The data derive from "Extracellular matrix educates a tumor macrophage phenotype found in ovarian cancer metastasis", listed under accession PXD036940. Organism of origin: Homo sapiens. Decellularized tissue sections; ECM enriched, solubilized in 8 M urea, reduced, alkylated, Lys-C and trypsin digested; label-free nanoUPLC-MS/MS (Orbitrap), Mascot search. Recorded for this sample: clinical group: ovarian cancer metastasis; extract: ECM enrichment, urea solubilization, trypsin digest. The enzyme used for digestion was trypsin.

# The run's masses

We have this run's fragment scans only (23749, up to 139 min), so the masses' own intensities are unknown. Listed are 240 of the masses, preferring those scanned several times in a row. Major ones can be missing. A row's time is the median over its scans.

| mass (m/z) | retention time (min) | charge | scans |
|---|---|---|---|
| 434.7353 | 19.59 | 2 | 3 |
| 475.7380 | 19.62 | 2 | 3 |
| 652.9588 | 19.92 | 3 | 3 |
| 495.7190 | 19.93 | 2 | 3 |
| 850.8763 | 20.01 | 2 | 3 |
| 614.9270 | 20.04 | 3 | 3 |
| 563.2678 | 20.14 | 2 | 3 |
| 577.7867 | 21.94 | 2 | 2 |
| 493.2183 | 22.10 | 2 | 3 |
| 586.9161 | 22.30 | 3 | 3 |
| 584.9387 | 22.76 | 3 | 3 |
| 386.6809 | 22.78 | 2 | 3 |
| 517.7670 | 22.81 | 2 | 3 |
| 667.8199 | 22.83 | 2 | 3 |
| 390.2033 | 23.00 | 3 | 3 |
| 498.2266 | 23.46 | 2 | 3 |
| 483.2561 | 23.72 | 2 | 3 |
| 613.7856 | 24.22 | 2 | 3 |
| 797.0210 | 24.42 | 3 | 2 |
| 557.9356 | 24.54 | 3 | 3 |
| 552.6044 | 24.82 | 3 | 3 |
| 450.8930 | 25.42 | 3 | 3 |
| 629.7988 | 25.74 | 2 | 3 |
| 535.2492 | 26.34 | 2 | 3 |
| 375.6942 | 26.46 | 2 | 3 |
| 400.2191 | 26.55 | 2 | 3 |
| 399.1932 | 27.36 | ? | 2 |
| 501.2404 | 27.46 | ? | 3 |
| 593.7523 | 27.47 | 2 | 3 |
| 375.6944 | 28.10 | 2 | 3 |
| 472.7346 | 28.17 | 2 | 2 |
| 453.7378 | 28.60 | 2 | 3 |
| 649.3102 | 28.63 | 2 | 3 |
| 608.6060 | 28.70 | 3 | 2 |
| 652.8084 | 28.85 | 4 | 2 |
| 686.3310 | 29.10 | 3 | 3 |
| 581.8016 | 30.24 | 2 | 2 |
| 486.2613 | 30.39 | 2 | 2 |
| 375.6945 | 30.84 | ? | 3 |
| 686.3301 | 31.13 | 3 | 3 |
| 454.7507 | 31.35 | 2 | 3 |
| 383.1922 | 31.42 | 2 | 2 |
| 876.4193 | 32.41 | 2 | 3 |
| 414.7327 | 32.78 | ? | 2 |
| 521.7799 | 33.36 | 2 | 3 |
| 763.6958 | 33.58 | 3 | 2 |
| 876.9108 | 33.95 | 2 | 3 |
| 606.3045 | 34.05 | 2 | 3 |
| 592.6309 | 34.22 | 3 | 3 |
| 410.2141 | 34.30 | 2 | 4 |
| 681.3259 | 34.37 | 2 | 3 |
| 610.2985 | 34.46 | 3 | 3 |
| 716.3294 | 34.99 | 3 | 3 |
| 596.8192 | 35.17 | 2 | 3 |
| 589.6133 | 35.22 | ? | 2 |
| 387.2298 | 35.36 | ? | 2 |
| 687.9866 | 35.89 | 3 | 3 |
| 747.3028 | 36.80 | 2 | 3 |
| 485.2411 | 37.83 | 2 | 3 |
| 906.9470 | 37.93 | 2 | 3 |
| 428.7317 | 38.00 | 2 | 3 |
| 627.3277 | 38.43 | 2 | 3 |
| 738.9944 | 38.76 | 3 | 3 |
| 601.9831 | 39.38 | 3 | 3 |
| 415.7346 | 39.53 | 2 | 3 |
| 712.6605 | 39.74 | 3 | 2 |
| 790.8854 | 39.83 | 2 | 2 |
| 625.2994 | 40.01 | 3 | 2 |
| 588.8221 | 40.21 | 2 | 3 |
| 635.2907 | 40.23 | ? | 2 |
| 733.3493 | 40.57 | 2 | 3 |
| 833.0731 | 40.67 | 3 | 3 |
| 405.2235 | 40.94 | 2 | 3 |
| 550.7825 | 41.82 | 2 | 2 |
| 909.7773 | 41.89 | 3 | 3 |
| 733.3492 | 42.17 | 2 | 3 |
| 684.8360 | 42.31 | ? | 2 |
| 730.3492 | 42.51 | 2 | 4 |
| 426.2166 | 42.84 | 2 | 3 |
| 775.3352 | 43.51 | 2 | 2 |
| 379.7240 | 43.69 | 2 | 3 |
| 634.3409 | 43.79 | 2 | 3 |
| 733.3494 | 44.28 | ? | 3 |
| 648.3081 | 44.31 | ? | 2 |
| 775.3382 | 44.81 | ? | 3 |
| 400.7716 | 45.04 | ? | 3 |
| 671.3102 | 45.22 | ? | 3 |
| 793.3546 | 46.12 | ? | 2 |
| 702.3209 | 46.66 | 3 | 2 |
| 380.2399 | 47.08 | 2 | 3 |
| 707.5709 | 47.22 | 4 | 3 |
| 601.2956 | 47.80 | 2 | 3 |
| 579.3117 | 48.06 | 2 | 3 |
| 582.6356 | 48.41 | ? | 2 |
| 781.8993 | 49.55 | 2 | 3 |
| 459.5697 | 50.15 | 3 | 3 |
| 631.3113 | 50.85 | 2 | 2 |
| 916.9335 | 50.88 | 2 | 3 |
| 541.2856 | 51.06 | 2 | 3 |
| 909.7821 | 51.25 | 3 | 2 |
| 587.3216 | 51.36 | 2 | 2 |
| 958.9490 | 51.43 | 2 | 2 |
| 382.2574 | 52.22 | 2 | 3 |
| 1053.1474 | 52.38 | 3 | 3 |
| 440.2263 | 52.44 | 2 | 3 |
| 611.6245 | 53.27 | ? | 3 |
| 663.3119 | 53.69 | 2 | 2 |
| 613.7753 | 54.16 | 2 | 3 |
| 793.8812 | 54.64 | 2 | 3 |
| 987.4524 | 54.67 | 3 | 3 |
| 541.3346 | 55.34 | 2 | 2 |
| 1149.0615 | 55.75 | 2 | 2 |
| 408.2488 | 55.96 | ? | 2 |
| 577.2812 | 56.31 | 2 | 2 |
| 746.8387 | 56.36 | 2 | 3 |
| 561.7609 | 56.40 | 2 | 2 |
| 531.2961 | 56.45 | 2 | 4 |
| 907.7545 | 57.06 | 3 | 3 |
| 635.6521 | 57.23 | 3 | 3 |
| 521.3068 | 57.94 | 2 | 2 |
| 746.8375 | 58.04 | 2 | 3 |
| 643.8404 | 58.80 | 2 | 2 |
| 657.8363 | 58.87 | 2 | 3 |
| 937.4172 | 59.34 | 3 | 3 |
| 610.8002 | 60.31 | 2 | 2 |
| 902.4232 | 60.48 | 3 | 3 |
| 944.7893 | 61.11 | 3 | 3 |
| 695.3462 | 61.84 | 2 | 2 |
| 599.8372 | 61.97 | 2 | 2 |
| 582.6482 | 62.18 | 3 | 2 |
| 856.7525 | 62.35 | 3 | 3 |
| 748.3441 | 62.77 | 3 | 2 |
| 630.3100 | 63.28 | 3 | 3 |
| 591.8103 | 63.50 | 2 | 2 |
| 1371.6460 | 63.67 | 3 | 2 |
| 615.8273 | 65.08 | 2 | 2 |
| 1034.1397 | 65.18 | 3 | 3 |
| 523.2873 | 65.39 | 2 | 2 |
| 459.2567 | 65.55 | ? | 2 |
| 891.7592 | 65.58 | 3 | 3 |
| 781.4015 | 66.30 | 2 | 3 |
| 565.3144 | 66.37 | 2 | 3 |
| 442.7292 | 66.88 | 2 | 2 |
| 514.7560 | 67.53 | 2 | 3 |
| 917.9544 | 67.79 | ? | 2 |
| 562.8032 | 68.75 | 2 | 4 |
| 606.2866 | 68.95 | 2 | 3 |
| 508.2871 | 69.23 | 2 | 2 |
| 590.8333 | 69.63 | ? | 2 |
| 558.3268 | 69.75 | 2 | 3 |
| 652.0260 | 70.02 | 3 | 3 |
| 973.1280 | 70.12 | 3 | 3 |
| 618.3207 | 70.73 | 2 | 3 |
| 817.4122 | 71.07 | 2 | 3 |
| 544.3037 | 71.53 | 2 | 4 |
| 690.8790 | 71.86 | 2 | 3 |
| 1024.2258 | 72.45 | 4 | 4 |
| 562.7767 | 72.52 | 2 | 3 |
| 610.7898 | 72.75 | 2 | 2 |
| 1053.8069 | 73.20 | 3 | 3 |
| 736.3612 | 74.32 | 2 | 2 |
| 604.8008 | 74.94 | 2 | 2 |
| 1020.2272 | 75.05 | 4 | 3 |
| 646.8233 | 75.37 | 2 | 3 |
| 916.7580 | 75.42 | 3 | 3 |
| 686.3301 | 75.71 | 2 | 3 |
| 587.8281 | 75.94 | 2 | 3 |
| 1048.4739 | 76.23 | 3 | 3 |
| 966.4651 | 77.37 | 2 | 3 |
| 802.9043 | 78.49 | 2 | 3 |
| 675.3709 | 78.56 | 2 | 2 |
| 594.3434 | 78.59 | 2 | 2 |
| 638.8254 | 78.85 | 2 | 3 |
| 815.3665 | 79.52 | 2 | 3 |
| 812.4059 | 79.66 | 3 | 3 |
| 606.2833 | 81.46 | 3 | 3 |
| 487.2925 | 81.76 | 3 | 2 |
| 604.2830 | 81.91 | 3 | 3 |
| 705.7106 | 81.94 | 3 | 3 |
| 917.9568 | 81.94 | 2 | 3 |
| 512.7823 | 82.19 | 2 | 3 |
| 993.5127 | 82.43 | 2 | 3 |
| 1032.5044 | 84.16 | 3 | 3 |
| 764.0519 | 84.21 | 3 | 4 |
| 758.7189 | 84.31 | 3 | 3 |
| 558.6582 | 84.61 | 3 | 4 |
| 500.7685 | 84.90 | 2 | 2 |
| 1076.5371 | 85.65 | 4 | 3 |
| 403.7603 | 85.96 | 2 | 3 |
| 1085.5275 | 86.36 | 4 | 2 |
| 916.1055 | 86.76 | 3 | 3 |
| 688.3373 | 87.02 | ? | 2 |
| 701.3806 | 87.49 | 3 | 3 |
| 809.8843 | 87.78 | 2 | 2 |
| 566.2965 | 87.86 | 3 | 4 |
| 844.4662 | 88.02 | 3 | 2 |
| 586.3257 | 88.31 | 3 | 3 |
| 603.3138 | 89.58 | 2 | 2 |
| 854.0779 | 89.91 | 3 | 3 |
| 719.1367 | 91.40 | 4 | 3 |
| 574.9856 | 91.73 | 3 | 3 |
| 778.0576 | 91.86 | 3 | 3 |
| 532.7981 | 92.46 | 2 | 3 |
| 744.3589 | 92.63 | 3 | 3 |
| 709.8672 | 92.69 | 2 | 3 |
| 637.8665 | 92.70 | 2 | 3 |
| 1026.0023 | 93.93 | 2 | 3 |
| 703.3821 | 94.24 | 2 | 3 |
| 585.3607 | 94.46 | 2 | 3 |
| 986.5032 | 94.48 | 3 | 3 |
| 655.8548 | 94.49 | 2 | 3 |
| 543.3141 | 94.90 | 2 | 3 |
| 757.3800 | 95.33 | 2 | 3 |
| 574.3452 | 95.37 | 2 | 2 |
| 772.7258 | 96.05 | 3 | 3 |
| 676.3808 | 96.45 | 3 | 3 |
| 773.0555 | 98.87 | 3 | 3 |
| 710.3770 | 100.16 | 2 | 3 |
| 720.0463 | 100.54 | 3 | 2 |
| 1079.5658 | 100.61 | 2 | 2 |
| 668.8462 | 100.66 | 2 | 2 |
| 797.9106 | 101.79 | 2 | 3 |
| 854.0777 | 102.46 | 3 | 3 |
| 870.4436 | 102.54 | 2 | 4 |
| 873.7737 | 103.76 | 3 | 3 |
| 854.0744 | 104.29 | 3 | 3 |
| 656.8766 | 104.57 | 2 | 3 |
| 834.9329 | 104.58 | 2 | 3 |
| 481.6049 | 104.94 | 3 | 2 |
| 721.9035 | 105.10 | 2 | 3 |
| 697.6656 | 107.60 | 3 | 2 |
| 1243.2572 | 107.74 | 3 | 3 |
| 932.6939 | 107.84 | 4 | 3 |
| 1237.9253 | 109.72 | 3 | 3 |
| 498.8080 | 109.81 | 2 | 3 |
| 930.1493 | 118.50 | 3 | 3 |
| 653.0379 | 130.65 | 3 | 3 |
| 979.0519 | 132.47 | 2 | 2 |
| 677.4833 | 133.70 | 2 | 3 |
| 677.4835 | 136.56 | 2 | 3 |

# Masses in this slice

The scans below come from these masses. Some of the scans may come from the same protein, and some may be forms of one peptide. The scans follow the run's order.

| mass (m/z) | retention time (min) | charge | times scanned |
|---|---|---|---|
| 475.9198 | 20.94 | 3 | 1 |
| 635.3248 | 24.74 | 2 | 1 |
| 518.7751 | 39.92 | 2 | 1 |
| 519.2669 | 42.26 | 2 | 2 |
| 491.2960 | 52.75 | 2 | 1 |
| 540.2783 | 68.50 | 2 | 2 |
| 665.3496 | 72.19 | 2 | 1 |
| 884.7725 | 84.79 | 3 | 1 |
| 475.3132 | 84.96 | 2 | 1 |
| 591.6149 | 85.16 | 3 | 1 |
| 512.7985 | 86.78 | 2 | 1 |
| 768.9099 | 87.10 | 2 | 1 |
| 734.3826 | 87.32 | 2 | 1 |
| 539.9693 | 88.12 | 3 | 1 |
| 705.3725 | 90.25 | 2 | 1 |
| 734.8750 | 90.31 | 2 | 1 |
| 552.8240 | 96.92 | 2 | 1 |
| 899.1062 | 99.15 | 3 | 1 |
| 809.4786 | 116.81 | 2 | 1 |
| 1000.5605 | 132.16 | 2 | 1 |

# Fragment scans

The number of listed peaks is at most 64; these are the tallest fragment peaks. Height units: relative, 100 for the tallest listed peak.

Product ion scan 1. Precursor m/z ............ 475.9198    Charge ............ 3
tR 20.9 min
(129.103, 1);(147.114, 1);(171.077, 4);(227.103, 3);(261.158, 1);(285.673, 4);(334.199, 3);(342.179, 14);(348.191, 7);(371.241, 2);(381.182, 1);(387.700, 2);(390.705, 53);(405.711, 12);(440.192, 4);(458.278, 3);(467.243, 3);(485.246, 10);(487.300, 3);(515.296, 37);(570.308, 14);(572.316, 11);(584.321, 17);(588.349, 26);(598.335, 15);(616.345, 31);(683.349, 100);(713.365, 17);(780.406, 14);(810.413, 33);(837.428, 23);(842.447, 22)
Sequences that fit:
1. RTLSGTPEVHSNK - 99%
Fragment matches: 515.296 (b5), 810.413 (y7), 616.345 (b6), 588.349 (a6), 842.447 (b8), 713.365 (y6), 584.321 (y5), 598.335 (b6-H2O), 405.711 (y7²⁺), 485.246 (y4), 348.191 (y3), 458.278 (b4), 467.243 (y4-H2O), 227.103 (int. PE), 487.300 (a5), 371.241 (b3), 129.103 (y1-H2O), 147.114 (y1), 261.158 (y2)

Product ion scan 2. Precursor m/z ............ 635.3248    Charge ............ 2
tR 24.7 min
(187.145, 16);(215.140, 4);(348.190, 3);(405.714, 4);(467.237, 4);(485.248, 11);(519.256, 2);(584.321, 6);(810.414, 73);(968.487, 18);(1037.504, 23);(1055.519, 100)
Compared with scan 1, the neutral mass is about 156.10 Da lighter. Shared peaks include scan 1's y3, y4, y5, y7 and y7²⁺. Moved by the same mass: that scan's b3 to 215.140 (b2 here).
Sequences that fit:
1. TLSGTPEVHSNK - 99%
Fragment matches: 1055.519 (y10), 810.414 (y7), 1037.504 (y10-H2O), 968.487 (y9), 187.145 (a2), 485.248 (y4), 584.321 (y5), 215.140 (b2), 405.714 (y7²⁺), 467.237 (y4-H2O), 348.190 (y3), 519.256 (y10-H2O²⁺)

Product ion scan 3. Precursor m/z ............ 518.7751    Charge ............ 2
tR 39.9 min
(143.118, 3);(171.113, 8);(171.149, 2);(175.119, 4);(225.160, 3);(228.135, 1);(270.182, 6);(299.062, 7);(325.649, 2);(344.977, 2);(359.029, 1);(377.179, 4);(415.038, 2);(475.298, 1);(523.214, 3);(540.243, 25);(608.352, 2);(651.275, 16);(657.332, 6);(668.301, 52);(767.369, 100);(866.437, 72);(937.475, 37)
Sequences that fit:
1. VAVVQYSDR - 99%
Fragment matches: 767.369 (y6), 866.437 (y7), 668.301 (y5), 937.475 (y8), 540.243 (y4), 651.275 (y5-NH3), 171.113 (b2), 270.182 (b3), 175.119 (y1), 377.179 (y3), 143.118 (a2), 523.214 (y4-NH3), 325.649 (y5-H2O²⁺), 228.135 (int. VQ)

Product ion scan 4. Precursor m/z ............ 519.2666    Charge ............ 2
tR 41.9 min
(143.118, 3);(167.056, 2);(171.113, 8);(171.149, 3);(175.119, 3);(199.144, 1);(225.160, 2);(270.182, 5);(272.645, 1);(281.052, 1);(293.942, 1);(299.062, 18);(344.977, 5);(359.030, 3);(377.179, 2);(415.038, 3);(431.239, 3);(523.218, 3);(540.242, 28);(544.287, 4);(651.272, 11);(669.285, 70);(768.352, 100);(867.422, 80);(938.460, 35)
Relative to scan 3, the neutral mass is about 0.98 Da heavier. The peaks in common include scan 3's b2, b3, y1, y3 and y4. Moved by the same mass: that scan's y5 to 669.285, y6 to 768.352, y7 to 867.422, y8 to 938.460.
Sequences that fit:
1. VAVVQ(deam)YSDR - 99%
Fragment matches: 768.352 (y6), 867.422 (y7), 669.285 (y5), 938.460 (y8), 540.242 (y4), 651.272 (y5-H2O), 171.113 (b2), 270.182 (b3), 175.119 (y1), 143.118 (a2), 523.218 (y4-NH3), 171.149 (int. VV-CO), 377.179 (y3), 199.144 (int. VV)

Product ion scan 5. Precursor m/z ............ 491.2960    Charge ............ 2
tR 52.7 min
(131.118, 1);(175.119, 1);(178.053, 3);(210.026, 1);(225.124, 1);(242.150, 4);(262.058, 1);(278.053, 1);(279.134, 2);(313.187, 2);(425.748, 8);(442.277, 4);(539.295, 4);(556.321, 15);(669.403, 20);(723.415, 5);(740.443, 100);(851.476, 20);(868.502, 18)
Sequences that fit:
1. IQALNGPLR - 99%
Fragment matches: 740.443 (y7), 851.476 (y8-NH3), 669.403 (y6), 868.502 (y8), 556.321 (y5), 723.415 (y7-NH3), 442.277 (y4), 242.150 (b2), 539.295 (y5-NH3), 313.187 (b3), 225.124 (b2-NH3), 175.119 (y1)

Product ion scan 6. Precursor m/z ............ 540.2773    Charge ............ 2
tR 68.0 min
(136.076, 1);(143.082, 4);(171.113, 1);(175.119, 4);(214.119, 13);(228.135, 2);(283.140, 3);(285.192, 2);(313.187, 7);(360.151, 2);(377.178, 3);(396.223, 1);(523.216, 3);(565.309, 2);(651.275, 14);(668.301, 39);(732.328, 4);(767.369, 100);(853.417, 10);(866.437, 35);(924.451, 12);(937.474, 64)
Relative to scan 3, the neutral mass is about 43.00 Da heavier. Shared peaks include scan 3's y1, y3, y5, y6, y7 and y8. Shifted by that mass: that scan's b2 to 214.119, b3 to 313.187.
Sequences that fit:
1. (carb)-VAVVQYSDR - 85%
Fragment matches: 767.369 (y6), 937.474 (y8), 668.301 (y5), 866.437 (y7), 651.275 (y5-NH3), 214.119 (b2), 313.187 (b3), 143.082 (b1), 175.119 (y1), 377.178 (y3), 523.216 (y4-NH3), 285.192 (a3), 228.135 (int. VQ), 360.151 (y3-NH3), 171.113 (int. AV), 136.076 (immonium Y)

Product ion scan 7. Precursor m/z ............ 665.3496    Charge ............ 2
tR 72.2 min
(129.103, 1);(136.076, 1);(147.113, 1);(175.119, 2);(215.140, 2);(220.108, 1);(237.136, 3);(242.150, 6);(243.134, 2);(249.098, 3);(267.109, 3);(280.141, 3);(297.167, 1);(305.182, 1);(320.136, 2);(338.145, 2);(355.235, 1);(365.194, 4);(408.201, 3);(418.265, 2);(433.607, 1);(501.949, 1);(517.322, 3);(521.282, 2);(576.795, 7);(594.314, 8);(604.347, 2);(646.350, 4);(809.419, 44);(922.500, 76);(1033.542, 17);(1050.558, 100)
Sequences that fit:
1. (carb)-VHQLYETIQR - 85%
Fragment matches: 1050.558 (y8), 922.500 (y7), 809.419 (y6), 1033.542 (y8-NH3), 594.314 (y9²⁺), 242.150 (int. QL), 646.350 (y5), 280.141 (b2), 408.201 (b3), 175.119 (y1), 215.140 (int. TI), 521.282 (b4), 136.076 (immonium Y)

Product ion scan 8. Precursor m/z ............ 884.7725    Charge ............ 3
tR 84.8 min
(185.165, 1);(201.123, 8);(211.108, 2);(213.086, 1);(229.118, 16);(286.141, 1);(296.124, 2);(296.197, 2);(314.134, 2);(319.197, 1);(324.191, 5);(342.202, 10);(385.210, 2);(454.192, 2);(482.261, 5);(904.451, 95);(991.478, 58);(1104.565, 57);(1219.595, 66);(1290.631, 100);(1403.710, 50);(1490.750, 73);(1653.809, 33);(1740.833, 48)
Sequences that fit:
1. EVIVGPDTTSYSLADLSPSTHYTAK - 99%
Fragment matches: 1290.631 (y12), 904.451 (y8), 1490.750 (y14), 1219.595 (y11), 991.478 (y9), 1104.565 (y10), 1403.710 (y13), 1740.833 (y16), 1653.809 (y15), 229.118 (b2), 342.202 (b3), 201.123 (a2), 482.261 (y4), 324.191 (b3-H2O), 385.210 (int. LSPS), 314.134 (int. PDT), 296.124 (int. PDT-H2O), 211.108 (b2-H2O), 213.086 (int. PD), 286.141 (int. PST), 319.197 (y3)

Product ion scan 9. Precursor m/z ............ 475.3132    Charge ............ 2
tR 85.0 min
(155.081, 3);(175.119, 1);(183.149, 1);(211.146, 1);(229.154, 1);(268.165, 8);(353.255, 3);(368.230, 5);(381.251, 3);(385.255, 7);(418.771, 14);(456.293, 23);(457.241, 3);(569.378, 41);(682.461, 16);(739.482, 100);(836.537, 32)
Sequences that fit:
1. LPGLLAPLR - 99%
Fragment matches: 739.482 (y7), 569.378 (y5), 836.537 (y8), 456.293 (y4), 682.461 (y6), 418.771 (y8²⁺), 268.165 (b3), 385.255 (y3), 368.230 (y3-NH3), 353.255 (a4), 155.081 (int. PG), 381.251 (b4), 183.149 (a2), 175.119 (y1), 211.146 (b2)

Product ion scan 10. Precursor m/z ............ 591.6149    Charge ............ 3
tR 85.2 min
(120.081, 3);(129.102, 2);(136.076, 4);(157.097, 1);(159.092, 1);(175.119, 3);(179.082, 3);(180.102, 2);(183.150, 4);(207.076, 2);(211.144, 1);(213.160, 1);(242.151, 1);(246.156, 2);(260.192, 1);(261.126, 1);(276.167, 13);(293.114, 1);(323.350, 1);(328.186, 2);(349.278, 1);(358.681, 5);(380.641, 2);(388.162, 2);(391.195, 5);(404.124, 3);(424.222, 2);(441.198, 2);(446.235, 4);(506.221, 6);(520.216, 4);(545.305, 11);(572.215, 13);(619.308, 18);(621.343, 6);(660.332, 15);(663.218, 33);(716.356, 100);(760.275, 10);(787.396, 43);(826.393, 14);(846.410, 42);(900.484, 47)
Sequences that fit:
1. VC(cam)QDC(cam)PLLAPLN(deam)DTR - 99%
Fragment matches: 716.356 (y6), 900.484 (y8), 787.396 (y7), 663.218 (b5), 619.308 (y5), 276.167 (y2), 760.275 (b6), 506.221 (y4), 391.195 (y3), 358.681 (y6²⁺), 183.150 (int. PL-CO), 404.124 (int. C(cam)QD), 175.119 (y1), 441.198 (int. PLN(deam)D), 388.162 (b3), 211.144 (int. PL)

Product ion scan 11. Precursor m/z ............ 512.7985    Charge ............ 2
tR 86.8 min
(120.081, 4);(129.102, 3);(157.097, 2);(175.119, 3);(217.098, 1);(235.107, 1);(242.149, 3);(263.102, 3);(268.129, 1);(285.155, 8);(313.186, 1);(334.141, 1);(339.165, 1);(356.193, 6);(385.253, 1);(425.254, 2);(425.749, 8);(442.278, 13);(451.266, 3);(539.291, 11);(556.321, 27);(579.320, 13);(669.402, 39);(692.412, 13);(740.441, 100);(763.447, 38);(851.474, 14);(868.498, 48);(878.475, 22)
Compared with scan 5, the neutral mass is about 43.00 Da heavier. Shared peaks include scan 5's y1, y4, y5, y6, y7 and y8. Moved by the same mass: scan 5's b2 to 285.155, b3 to 356.193.
Sequences that fit:
1. (carb)-IQALNGPLR - 85%
Fragment matches: 740.441 (y7), 868.498 (y8), 669.402 (y6), 556.321 (y5), 851.474 (y8-NH3), 442.278 (y4), 539.291 (y5-NH3), 285.155 (b2), 356.193 (b3), 175.119 (y1), 129.102 (a1), 451.266 (b4-H2O), 157.097 (b1), 425.254 (y4-NH3), 268.129 (b2-NH3), 313.186 (int. QAL), 339.165 (b3-NH3), 385.253 (y3)

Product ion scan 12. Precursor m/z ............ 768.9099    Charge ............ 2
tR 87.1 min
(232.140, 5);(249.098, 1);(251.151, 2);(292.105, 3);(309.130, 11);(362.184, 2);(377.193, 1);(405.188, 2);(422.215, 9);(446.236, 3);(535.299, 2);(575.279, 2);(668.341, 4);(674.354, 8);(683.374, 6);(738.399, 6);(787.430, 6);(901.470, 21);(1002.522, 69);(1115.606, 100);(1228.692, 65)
Sequences that fit:
1. (carb)-QHLLTNLVEVDGR - 85%
Fragment matches: 1115.606 (y10), 1002.522 (y9), 1228.692 (y11), 901.470 (y8), 309.130 (b2), 422.215 (b3), 787.430 (y7), 683.374 (y12²⁺), 232.140 (y2), 446.236 (y4), 292.105 (b2-NH3), 535.299 (b4), 405.188 (b3-NH3), 251.151 (int. HL), 575.279 (y5)

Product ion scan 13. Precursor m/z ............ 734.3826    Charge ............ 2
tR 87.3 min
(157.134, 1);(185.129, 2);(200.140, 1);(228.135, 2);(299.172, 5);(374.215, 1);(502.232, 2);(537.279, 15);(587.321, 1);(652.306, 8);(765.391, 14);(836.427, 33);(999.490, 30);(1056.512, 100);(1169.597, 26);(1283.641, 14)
Sequences that fit:
1. ALNLGYALDYAQR - 99%
Fragment matches: 1056.512 (y9), 836.427 (y7), 999.490 (y8), 1169.597 (y10), 537.279 (y4), 1283.641 (y11), 765.391 (y6), 652.306 (y5), 299.172 (b3), 228.135 (int. LN), 185.129 (b2), 200.140 (int. LN-CO), 374.215 (y3), 157.134 (a2)

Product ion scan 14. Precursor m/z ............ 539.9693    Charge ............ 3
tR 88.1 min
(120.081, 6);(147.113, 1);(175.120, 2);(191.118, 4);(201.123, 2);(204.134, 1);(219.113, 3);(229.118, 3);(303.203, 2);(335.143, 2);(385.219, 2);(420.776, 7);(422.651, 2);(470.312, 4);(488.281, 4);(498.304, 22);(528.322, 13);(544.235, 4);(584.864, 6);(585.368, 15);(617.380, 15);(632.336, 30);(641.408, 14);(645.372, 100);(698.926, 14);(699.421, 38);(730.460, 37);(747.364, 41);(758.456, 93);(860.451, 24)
Sequences that fit:
1. RDIIFLLDGSANVGK - 99%
Fragment matches: 645.372 (b5), 758.456 (b6), 747.364 (y8), 730.460 (a6), 632.336 (y7), 860.451 (y9), 498.304 (b4), 617.380 (a5), 120.081 (immonium F), 470.312 (a4), 488.281 (y5), 229.118 (int. DI), 303.203 (y3), 201.123 (int. DI-CO), 385.219 (b3), 204.134 (y2), 147.113 (y1)

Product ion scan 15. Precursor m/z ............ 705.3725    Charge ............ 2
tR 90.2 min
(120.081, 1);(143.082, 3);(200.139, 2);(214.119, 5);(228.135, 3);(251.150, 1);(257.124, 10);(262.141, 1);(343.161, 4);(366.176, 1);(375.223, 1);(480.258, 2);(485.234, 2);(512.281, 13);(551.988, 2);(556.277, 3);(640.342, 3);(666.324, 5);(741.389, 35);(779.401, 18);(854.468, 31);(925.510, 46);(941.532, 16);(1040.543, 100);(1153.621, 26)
Sequences that fit:
1. (carb)-VNLDALTQHLDK - 85%
Fragment matches: 1040.543 (y9), 925.510 (y8), 741.389 (y6), 854.468 (y7), 1153.621 (y10), 512.281 (y4), 257.124 (b2), 343.161 (int. NLD), 556.277 (b5), 228.135 (int. NL), 640.342 (y5), 143.082 (b1), 485.234 (b4), 480.258 (int. LTQH), 200.139 (int. NL-CO), 262.141 (y2), 251.150 (int. HL), 375.223 (y3), 366.176 (int. HLD)

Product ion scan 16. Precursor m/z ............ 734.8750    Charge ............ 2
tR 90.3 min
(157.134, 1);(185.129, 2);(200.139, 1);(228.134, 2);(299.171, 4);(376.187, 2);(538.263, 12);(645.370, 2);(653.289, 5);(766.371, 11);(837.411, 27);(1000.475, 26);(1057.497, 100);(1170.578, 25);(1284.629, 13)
Relative to scan 13, this peptide measures about 0.98 Da heavier. The peaks in common include that scan's b2 and b3. Moved by the same mass: scan 13's y4 to 538.263, y5 to 653.289, y6 to 766.371, y7 to 837.411, y8 to 1000.475.
Sequences that fit:
1. ALNLGYALDYAQ(deam)R - 95%
Fragment matches: 1057.497 (y9), 837.411 (y7), 1000.475 (y8), 1170.578 (y10), 1284.629 (y11), 538.263 (y4), 766.371 (y6), 653.289 (y5), 299.171 (b3), 228.134 (int. LN), 185.129 (b2), 200.139 (int. LN-CO), 157.134 (a2)

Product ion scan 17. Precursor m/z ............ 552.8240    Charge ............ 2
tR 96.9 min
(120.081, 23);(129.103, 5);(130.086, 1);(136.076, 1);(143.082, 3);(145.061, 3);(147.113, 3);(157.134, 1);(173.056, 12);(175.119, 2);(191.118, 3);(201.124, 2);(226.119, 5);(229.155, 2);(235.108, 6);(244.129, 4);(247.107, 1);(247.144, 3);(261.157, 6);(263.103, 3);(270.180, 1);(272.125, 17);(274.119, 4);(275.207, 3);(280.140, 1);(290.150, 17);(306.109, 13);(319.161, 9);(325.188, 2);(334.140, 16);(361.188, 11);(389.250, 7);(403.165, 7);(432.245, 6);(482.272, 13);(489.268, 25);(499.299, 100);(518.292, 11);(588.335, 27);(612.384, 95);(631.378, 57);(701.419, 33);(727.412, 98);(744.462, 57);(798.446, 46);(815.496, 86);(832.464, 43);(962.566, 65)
Sequences that fit:
1. (carb)-VFAILENKK - 80%
Fragment matches: 815.496 (y7), 962.566 (y8), 744.462 (y6), 631.378 (y5), 120.081 (immonium F), 290.150 (b2), 518.292 (y4), 361.188 (b3), 389.250 (y3), 129.103 (y1-H2O), 143.082 (b1), 147.113 (y1), 275.207 (y2), 130.086 (y1-NH3)

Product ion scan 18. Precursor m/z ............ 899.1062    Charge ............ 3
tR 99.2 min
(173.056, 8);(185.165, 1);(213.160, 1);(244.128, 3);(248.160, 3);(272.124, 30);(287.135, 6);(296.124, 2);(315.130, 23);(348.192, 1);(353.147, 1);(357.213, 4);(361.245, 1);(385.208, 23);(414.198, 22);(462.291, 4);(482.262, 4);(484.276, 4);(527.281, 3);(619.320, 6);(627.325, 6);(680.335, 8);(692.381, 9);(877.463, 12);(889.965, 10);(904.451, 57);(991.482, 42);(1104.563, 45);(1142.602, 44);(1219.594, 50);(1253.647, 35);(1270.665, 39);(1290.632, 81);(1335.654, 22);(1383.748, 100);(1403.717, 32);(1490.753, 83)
Compared with scan 8, this peptide measures about 43.00 Da heavier. The peaks in common include scan 8's y4, y8, y9, y10, y11, y12, y13 and y14. Moved by the same mass: scan 8's b2 to 272.124, b3 to 385.208.
Sequences that fit:
1. (carb)-EVIVGPDTTSYSLADLSPSTHYTAK - 85%
Fragment matches: 1490.753 (y14), 1290.632 (y12), 904.451 (y8), 1219.594 (y11), 1104.563 (y10), 991.482 (y9), 1403.717 (y13), 272.124 (b2), 385.208 (b3), 173.056 (b1), 619.320 (y5), 484.276 (b4), 482.262 (y4), 357.213 (a3), 244.128 (a2), 185.165 (int. VI-CO), 213.160 (int. VI)

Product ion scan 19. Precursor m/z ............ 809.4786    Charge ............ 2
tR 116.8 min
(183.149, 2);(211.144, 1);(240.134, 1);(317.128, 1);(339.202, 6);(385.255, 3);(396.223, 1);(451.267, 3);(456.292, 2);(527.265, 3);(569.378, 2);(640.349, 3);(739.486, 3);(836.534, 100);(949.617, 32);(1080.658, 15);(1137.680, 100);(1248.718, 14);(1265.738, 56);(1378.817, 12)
Relative to scan 9, the neutral mass is about 668.33 Da heavier. The peaks in common include that scan's y3, y4, y5, y7 and y8.
Sequences that fit:
1. AAPLQGMLPGLLAPLR - 99%
Fragment matches: 1137.680 (y11), 836.534 (y8), 1265.738 (y12), 949.617 (y9), 1080.658 (y10), 1248.718 (y12-NH3), 1378.817 (y13), 339.202 (int. PLQ), 739.486 (y7), 527.265 (int. PLQGM), 640.349 (int. PLQGML), 385.255 (y3), 456.292 (y4), 569.378 (y5), 183.149 (int. PL-CO), 396.223 (int. PLQG), 211.144 (int. PL), 240.134 (b3), 317.128 (int. QGM)

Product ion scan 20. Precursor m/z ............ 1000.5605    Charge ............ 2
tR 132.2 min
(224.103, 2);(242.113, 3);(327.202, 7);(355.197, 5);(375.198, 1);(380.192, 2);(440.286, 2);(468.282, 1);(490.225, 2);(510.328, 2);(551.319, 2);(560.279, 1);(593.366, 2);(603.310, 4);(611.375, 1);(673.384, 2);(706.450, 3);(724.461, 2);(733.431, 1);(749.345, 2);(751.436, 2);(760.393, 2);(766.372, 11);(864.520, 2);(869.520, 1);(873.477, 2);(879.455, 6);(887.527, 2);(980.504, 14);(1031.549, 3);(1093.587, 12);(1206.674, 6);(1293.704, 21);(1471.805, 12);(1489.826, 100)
Sequences that fit:
1. (carb)-LPSGLPVSLLTLYLDNNK - 80%
Fragment matches: 1489.826 (y13), 1293.704 (y11), 980.504 (y8), 1471.805 (y13-H2O), 1093.587 (y9), 766.372 (y6), 1206.674 (y10), 879.455 (y7), 355.197 (int. PSGL), 603.310 (y5), 242.113 (int. PSG), 510.328 (int. PVSLL), 490.225 (y4), 380.192 (b4-H2O), 224.103 (int. PSG-H2O), 551.319 (int. PSGLPV), 749.345 (y6-NH3), 611.375 (int. PVSLLT), 375.198 (y3)

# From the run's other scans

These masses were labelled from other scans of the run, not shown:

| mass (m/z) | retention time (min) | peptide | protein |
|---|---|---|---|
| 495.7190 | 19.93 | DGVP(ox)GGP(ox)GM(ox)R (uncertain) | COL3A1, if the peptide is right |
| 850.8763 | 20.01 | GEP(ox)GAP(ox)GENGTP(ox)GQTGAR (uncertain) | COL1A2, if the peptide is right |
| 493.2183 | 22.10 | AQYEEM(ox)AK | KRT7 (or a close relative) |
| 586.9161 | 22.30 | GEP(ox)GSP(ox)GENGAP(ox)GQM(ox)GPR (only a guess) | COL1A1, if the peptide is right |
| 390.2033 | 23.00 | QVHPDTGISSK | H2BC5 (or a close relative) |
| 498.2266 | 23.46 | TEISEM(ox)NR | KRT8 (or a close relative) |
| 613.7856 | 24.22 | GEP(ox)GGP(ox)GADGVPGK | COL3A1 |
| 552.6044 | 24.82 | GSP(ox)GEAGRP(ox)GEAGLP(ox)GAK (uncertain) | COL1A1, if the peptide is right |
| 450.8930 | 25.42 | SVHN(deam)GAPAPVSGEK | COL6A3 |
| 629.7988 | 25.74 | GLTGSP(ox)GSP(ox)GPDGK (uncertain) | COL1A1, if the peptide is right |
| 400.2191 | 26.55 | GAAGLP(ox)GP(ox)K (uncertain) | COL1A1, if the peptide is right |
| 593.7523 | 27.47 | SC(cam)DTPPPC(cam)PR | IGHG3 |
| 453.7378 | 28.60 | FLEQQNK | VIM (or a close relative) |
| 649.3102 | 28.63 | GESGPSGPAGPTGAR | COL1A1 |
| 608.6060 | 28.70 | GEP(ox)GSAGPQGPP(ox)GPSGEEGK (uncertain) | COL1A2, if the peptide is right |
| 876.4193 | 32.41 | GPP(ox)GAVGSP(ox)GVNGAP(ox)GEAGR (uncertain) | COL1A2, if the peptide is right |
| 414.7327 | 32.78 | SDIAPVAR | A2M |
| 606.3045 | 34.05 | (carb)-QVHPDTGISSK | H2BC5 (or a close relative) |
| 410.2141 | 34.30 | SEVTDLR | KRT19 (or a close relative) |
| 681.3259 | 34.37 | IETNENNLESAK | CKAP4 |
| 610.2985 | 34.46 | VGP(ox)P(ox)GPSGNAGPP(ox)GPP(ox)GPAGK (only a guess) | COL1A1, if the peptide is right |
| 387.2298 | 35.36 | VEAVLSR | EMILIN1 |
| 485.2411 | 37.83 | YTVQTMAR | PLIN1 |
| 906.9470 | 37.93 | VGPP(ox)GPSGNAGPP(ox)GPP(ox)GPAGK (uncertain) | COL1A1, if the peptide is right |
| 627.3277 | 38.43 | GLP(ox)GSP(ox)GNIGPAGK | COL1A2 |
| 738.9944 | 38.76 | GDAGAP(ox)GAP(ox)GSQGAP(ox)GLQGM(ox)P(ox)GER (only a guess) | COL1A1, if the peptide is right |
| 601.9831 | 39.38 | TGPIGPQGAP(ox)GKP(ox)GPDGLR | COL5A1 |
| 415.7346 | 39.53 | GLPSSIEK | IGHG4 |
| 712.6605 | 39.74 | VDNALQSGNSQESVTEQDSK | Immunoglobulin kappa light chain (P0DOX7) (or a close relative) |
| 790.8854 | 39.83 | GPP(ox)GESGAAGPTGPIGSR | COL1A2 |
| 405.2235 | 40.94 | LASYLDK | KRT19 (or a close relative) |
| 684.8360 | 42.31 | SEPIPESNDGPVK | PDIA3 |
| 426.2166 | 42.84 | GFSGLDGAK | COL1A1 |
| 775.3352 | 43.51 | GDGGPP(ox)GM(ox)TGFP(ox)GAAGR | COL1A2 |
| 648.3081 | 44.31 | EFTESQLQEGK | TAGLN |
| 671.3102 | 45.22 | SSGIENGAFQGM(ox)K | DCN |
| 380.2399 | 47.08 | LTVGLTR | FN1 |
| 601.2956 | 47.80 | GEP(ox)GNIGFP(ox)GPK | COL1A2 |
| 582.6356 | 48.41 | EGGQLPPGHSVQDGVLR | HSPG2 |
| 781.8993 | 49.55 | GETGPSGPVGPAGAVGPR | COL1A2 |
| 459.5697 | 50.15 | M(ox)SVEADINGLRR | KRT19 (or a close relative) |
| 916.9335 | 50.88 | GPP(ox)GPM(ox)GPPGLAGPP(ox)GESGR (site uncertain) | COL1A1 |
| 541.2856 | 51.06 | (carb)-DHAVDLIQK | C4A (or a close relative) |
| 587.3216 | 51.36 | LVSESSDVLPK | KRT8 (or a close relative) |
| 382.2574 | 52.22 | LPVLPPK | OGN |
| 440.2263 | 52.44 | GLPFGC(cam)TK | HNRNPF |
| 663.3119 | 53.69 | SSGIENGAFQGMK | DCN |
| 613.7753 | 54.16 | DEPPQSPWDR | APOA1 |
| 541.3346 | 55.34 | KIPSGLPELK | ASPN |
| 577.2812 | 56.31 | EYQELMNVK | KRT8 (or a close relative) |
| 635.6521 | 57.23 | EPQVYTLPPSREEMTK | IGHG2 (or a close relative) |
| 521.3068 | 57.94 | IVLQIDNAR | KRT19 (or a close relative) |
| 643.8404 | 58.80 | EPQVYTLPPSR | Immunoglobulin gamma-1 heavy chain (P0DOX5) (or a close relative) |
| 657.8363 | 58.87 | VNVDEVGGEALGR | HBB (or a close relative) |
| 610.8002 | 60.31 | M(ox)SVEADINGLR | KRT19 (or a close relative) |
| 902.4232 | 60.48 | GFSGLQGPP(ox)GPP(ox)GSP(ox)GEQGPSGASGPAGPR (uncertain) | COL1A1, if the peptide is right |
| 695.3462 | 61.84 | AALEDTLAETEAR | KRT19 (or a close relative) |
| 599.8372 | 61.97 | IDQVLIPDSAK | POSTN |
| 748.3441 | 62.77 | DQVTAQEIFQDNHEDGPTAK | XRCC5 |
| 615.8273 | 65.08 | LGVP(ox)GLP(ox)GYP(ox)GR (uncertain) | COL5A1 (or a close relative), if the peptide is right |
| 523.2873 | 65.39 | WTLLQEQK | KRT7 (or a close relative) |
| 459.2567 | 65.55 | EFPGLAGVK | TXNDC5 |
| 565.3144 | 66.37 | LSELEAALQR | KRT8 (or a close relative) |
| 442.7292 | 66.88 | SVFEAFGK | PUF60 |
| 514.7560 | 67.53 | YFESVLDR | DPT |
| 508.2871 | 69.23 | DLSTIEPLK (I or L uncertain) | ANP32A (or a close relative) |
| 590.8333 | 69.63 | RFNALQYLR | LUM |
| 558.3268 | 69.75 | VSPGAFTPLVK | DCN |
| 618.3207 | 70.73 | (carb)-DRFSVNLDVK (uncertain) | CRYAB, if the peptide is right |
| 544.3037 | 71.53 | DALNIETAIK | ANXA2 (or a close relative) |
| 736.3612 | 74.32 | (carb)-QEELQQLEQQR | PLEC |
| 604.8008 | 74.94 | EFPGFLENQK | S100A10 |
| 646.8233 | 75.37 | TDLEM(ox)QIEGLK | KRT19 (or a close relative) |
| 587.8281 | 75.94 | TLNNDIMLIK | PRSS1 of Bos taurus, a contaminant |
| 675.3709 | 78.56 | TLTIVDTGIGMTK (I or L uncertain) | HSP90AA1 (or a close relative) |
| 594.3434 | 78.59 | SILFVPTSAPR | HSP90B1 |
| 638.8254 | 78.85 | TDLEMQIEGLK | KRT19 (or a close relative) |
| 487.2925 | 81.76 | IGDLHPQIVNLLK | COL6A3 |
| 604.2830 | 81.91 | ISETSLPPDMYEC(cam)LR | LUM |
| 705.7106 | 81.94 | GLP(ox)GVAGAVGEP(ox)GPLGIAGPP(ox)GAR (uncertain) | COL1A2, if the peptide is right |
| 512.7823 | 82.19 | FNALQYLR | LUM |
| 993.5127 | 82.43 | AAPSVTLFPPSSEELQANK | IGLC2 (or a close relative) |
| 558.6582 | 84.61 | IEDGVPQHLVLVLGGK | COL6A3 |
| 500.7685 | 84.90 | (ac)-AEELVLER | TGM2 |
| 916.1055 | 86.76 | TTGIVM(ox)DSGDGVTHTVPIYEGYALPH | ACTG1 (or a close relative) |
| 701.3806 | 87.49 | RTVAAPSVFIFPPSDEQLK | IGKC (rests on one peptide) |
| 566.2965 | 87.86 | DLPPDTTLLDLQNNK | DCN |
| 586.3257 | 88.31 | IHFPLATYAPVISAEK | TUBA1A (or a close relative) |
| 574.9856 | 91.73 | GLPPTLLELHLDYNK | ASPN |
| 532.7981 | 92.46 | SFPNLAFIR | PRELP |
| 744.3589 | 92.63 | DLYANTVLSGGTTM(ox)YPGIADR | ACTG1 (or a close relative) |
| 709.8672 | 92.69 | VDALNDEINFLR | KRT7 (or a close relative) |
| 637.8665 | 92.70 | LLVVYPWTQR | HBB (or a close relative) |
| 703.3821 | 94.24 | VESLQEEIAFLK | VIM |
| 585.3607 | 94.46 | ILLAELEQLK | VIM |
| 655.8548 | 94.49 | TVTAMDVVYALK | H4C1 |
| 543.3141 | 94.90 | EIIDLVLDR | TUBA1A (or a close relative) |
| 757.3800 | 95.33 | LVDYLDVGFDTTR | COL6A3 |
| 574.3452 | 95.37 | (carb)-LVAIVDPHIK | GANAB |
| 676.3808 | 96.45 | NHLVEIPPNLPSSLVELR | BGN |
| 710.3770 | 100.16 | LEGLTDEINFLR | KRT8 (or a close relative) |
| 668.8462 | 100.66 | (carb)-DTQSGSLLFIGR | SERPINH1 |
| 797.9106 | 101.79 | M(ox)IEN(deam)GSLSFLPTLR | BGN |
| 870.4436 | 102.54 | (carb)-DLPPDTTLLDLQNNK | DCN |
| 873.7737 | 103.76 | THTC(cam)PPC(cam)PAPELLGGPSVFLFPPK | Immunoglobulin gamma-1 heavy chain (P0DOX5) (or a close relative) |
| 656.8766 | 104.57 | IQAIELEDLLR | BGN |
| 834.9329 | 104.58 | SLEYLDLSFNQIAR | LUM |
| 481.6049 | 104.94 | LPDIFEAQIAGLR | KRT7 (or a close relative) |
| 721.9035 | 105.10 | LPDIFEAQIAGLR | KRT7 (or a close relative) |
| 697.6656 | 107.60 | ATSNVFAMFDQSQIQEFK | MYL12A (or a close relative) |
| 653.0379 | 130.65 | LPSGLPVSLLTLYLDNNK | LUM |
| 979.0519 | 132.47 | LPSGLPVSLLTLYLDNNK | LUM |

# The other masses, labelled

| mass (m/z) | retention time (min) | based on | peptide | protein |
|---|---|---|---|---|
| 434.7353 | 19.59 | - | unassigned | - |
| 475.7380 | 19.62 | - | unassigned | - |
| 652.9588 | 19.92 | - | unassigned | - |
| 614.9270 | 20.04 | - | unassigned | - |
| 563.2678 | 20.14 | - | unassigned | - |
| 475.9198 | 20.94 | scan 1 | RTLSGTPEVHSNK | COL6A3 |
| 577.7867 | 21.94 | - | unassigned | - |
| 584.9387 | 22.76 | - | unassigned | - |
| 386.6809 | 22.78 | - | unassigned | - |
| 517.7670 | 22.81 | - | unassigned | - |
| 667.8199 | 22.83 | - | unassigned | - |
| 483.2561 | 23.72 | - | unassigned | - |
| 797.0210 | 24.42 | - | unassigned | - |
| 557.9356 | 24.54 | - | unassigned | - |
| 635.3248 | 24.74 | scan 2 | TLSGTPEVHSNK | COL6A3 |
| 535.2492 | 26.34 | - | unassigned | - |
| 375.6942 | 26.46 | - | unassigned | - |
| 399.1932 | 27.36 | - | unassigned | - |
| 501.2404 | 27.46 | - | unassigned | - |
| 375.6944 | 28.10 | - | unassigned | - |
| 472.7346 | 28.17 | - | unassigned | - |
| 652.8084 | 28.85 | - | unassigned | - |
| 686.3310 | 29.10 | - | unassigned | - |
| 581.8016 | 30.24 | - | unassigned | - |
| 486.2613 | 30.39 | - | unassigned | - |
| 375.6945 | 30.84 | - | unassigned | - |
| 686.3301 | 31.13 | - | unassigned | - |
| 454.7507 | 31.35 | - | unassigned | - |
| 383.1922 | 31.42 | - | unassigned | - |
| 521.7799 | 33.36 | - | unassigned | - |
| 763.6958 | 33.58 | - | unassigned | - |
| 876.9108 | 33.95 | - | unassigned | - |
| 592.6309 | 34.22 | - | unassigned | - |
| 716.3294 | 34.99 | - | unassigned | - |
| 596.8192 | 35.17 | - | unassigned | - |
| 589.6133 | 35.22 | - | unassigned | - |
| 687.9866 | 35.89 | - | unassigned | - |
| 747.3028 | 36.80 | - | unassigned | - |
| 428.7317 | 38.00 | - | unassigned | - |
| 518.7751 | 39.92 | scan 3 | VAVVQYSDR | COL6A3 |
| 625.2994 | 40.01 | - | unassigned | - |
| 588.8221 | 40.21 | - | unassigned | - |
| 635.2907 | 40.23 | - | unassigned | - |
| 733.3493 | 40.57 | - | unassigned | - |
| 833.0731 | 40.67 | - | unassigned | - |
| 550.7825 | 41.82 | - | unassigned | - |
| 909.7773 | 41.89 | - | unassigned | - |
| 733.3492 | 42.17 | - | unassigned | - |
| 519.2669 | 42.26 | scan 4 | VAVVQ(deam)YSDR | COL6A3 |
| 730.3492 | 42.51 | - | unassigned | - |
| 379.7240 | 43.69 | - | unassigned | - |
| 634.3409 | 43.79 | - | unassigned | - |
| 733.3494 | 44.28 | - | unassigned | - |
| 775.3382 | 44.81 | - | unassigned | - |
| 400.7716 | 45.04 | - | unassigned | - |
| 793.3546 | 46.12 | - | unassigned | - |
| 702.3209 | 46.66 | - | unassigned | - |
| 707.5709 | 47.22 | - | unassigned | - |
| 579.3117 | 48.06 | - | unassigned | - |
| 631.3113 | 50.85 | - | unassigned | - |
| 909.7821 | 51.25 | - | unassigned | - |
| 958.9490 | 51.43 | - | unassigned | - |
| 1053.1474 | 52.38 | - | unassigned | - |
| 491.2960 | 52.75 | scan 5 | IQALNGPLR | TNC |
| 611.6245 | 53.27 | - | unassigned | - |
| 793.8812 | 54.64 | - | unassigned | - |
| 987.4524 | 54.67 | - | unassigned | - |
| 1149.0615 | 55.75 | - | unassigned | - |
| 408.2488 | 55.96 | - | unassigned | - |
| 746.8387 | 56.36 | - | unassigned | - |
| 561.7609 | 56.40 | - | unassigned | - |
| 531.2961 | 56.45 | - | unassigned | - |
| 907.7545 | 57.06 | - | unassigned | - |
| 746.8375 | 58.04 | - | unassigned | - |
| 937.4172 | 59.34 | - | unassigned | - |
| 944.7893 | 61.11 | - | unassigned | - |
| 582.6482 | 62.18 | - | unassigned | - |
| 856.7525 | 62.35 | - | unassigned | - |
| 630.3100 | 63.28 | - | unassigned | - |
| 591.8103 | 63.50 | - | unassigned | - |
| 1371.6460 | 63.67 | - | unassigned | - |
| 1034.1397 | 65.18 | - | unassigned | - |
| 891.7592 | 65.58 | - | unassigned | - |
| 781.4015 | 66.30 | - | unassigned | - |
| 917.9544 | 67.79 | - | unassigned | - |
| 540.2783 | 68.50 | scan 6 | (carb)-VAVVQYSDR | COL6A3 |
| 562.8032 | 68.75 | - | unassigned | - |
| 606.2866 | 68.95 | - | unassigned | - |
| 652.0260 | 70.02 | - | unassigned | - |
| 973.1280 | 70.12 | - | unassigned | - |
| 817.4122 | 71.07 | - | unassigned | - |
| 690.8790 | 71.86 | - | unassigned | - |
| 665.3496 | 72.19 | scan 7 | (carb)-VHQLYETIQR | DCTN2 |
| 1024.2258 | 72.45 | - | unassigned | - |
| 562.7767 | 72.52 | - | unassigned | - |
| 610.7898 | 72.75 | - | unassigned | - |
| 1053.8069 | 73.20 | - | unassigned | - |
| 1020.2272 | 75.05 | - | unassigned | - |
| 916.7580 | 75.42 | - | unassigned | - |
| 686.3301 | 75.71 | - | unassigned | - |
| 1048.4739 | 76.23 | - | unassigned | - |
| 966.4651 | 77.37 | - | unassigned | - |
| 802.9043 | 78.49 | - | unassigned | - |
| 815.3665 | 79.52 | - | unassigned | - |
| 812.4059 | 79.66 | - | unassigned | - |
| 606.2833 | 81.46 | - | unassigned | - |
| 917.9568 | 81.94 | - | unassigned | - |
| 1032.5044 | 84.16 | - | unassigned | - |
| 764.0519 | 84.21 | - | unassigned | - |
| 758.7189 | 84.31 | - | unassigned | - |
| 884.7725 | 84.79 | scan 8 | EVIVGPDTTSYSLADLSPSTHYTAK | TNC |
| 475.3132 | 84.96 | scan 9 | LPGLLAPLR | COL6A3 |
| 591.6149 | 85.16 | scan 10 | VC(cam)QDC(cam)PLLAPLN(deam)DTR | AHSG |
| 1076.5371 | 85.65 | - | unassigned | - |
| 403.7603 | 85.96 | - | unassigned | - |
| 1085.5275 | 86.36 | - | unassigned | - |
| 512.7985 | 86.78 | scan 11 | (carb)-IQALNGPLR | TNC |
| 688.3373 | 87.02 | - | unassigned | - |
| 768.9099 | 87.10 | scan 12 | (carb)-QHLLTNLVEVDGR | ABHD11 |
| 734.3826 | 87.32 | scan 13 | ALNLGYALDYAQR | COL6A3 |
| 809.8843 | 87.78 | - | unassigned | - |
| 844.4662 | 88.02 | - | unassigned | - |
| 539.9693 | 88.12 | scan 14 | RDIIFLLDGSANVGK | COL6A3 |
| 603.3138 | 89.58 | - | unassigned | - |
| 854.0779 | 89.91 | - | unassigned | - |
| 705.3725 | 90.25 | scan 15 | (carb)-VNLDALTQHLDK | ABHD11 |
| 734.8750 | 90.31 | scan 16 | ALNLGYALDYAQ(deam)R | COL6A3 |
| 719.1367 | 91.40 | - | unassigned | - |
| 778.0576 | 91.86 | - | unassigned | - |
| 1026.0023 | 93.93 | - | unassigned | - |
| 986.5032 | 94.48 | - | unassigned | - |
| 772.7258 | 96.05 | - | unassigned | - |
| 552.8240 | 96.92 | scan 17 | (carb)-VFAILENKK (uncertain) | TNC, if the peptide is right |
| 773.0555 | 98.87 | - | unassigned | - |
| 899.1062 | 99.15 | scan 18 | (carb)-EVIVGPDTTSYSLADLSPSTHYTAK | TNC |
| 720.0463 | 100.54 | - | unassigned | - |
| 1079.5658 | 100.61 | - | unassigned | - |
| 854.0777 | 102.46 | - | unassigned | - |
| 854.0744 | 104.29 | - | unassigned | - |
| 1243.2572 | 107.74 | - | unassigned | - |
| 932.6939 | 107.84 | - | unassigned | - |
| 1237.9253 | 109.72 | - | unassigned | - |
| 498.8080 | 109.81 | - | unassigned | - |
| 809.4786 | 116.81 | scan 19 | AAPLQGMLPGLLAPLR | COL6A3 |
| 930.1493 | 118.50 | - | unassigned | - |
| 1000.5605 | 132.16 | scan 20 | (carb)-LPSGLPVSLLTLYLDNNK (uncertain) | LUM, if the peptide is right |
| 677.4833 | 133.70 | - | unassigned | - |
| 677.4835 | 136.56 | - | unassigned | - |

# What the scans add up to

- Scans 1, 2, 3, 4, 6, 9, 13, 14, 16 and 19: 7 peptides of Collagen alpha-3(VI) chain (COL6A3, P12111). These scans cover residues 610-652, 913-925 and 1067-1075 of its 3177 residues.
- Scans 5, 8, 11 and 18: 2 peptides of Tenascin (TNC, P24821). These scans cover residues 1930-1963 of its 2201 residues. Scan 17 may belong here too.
- Scans 12 and 15: 2 peptides of sn-1-specific diacylglycerol lipase ABHD11 (ABHD11, Q8NFV4). These scans cover residues 208-220 and 225-236 of its 306 residues.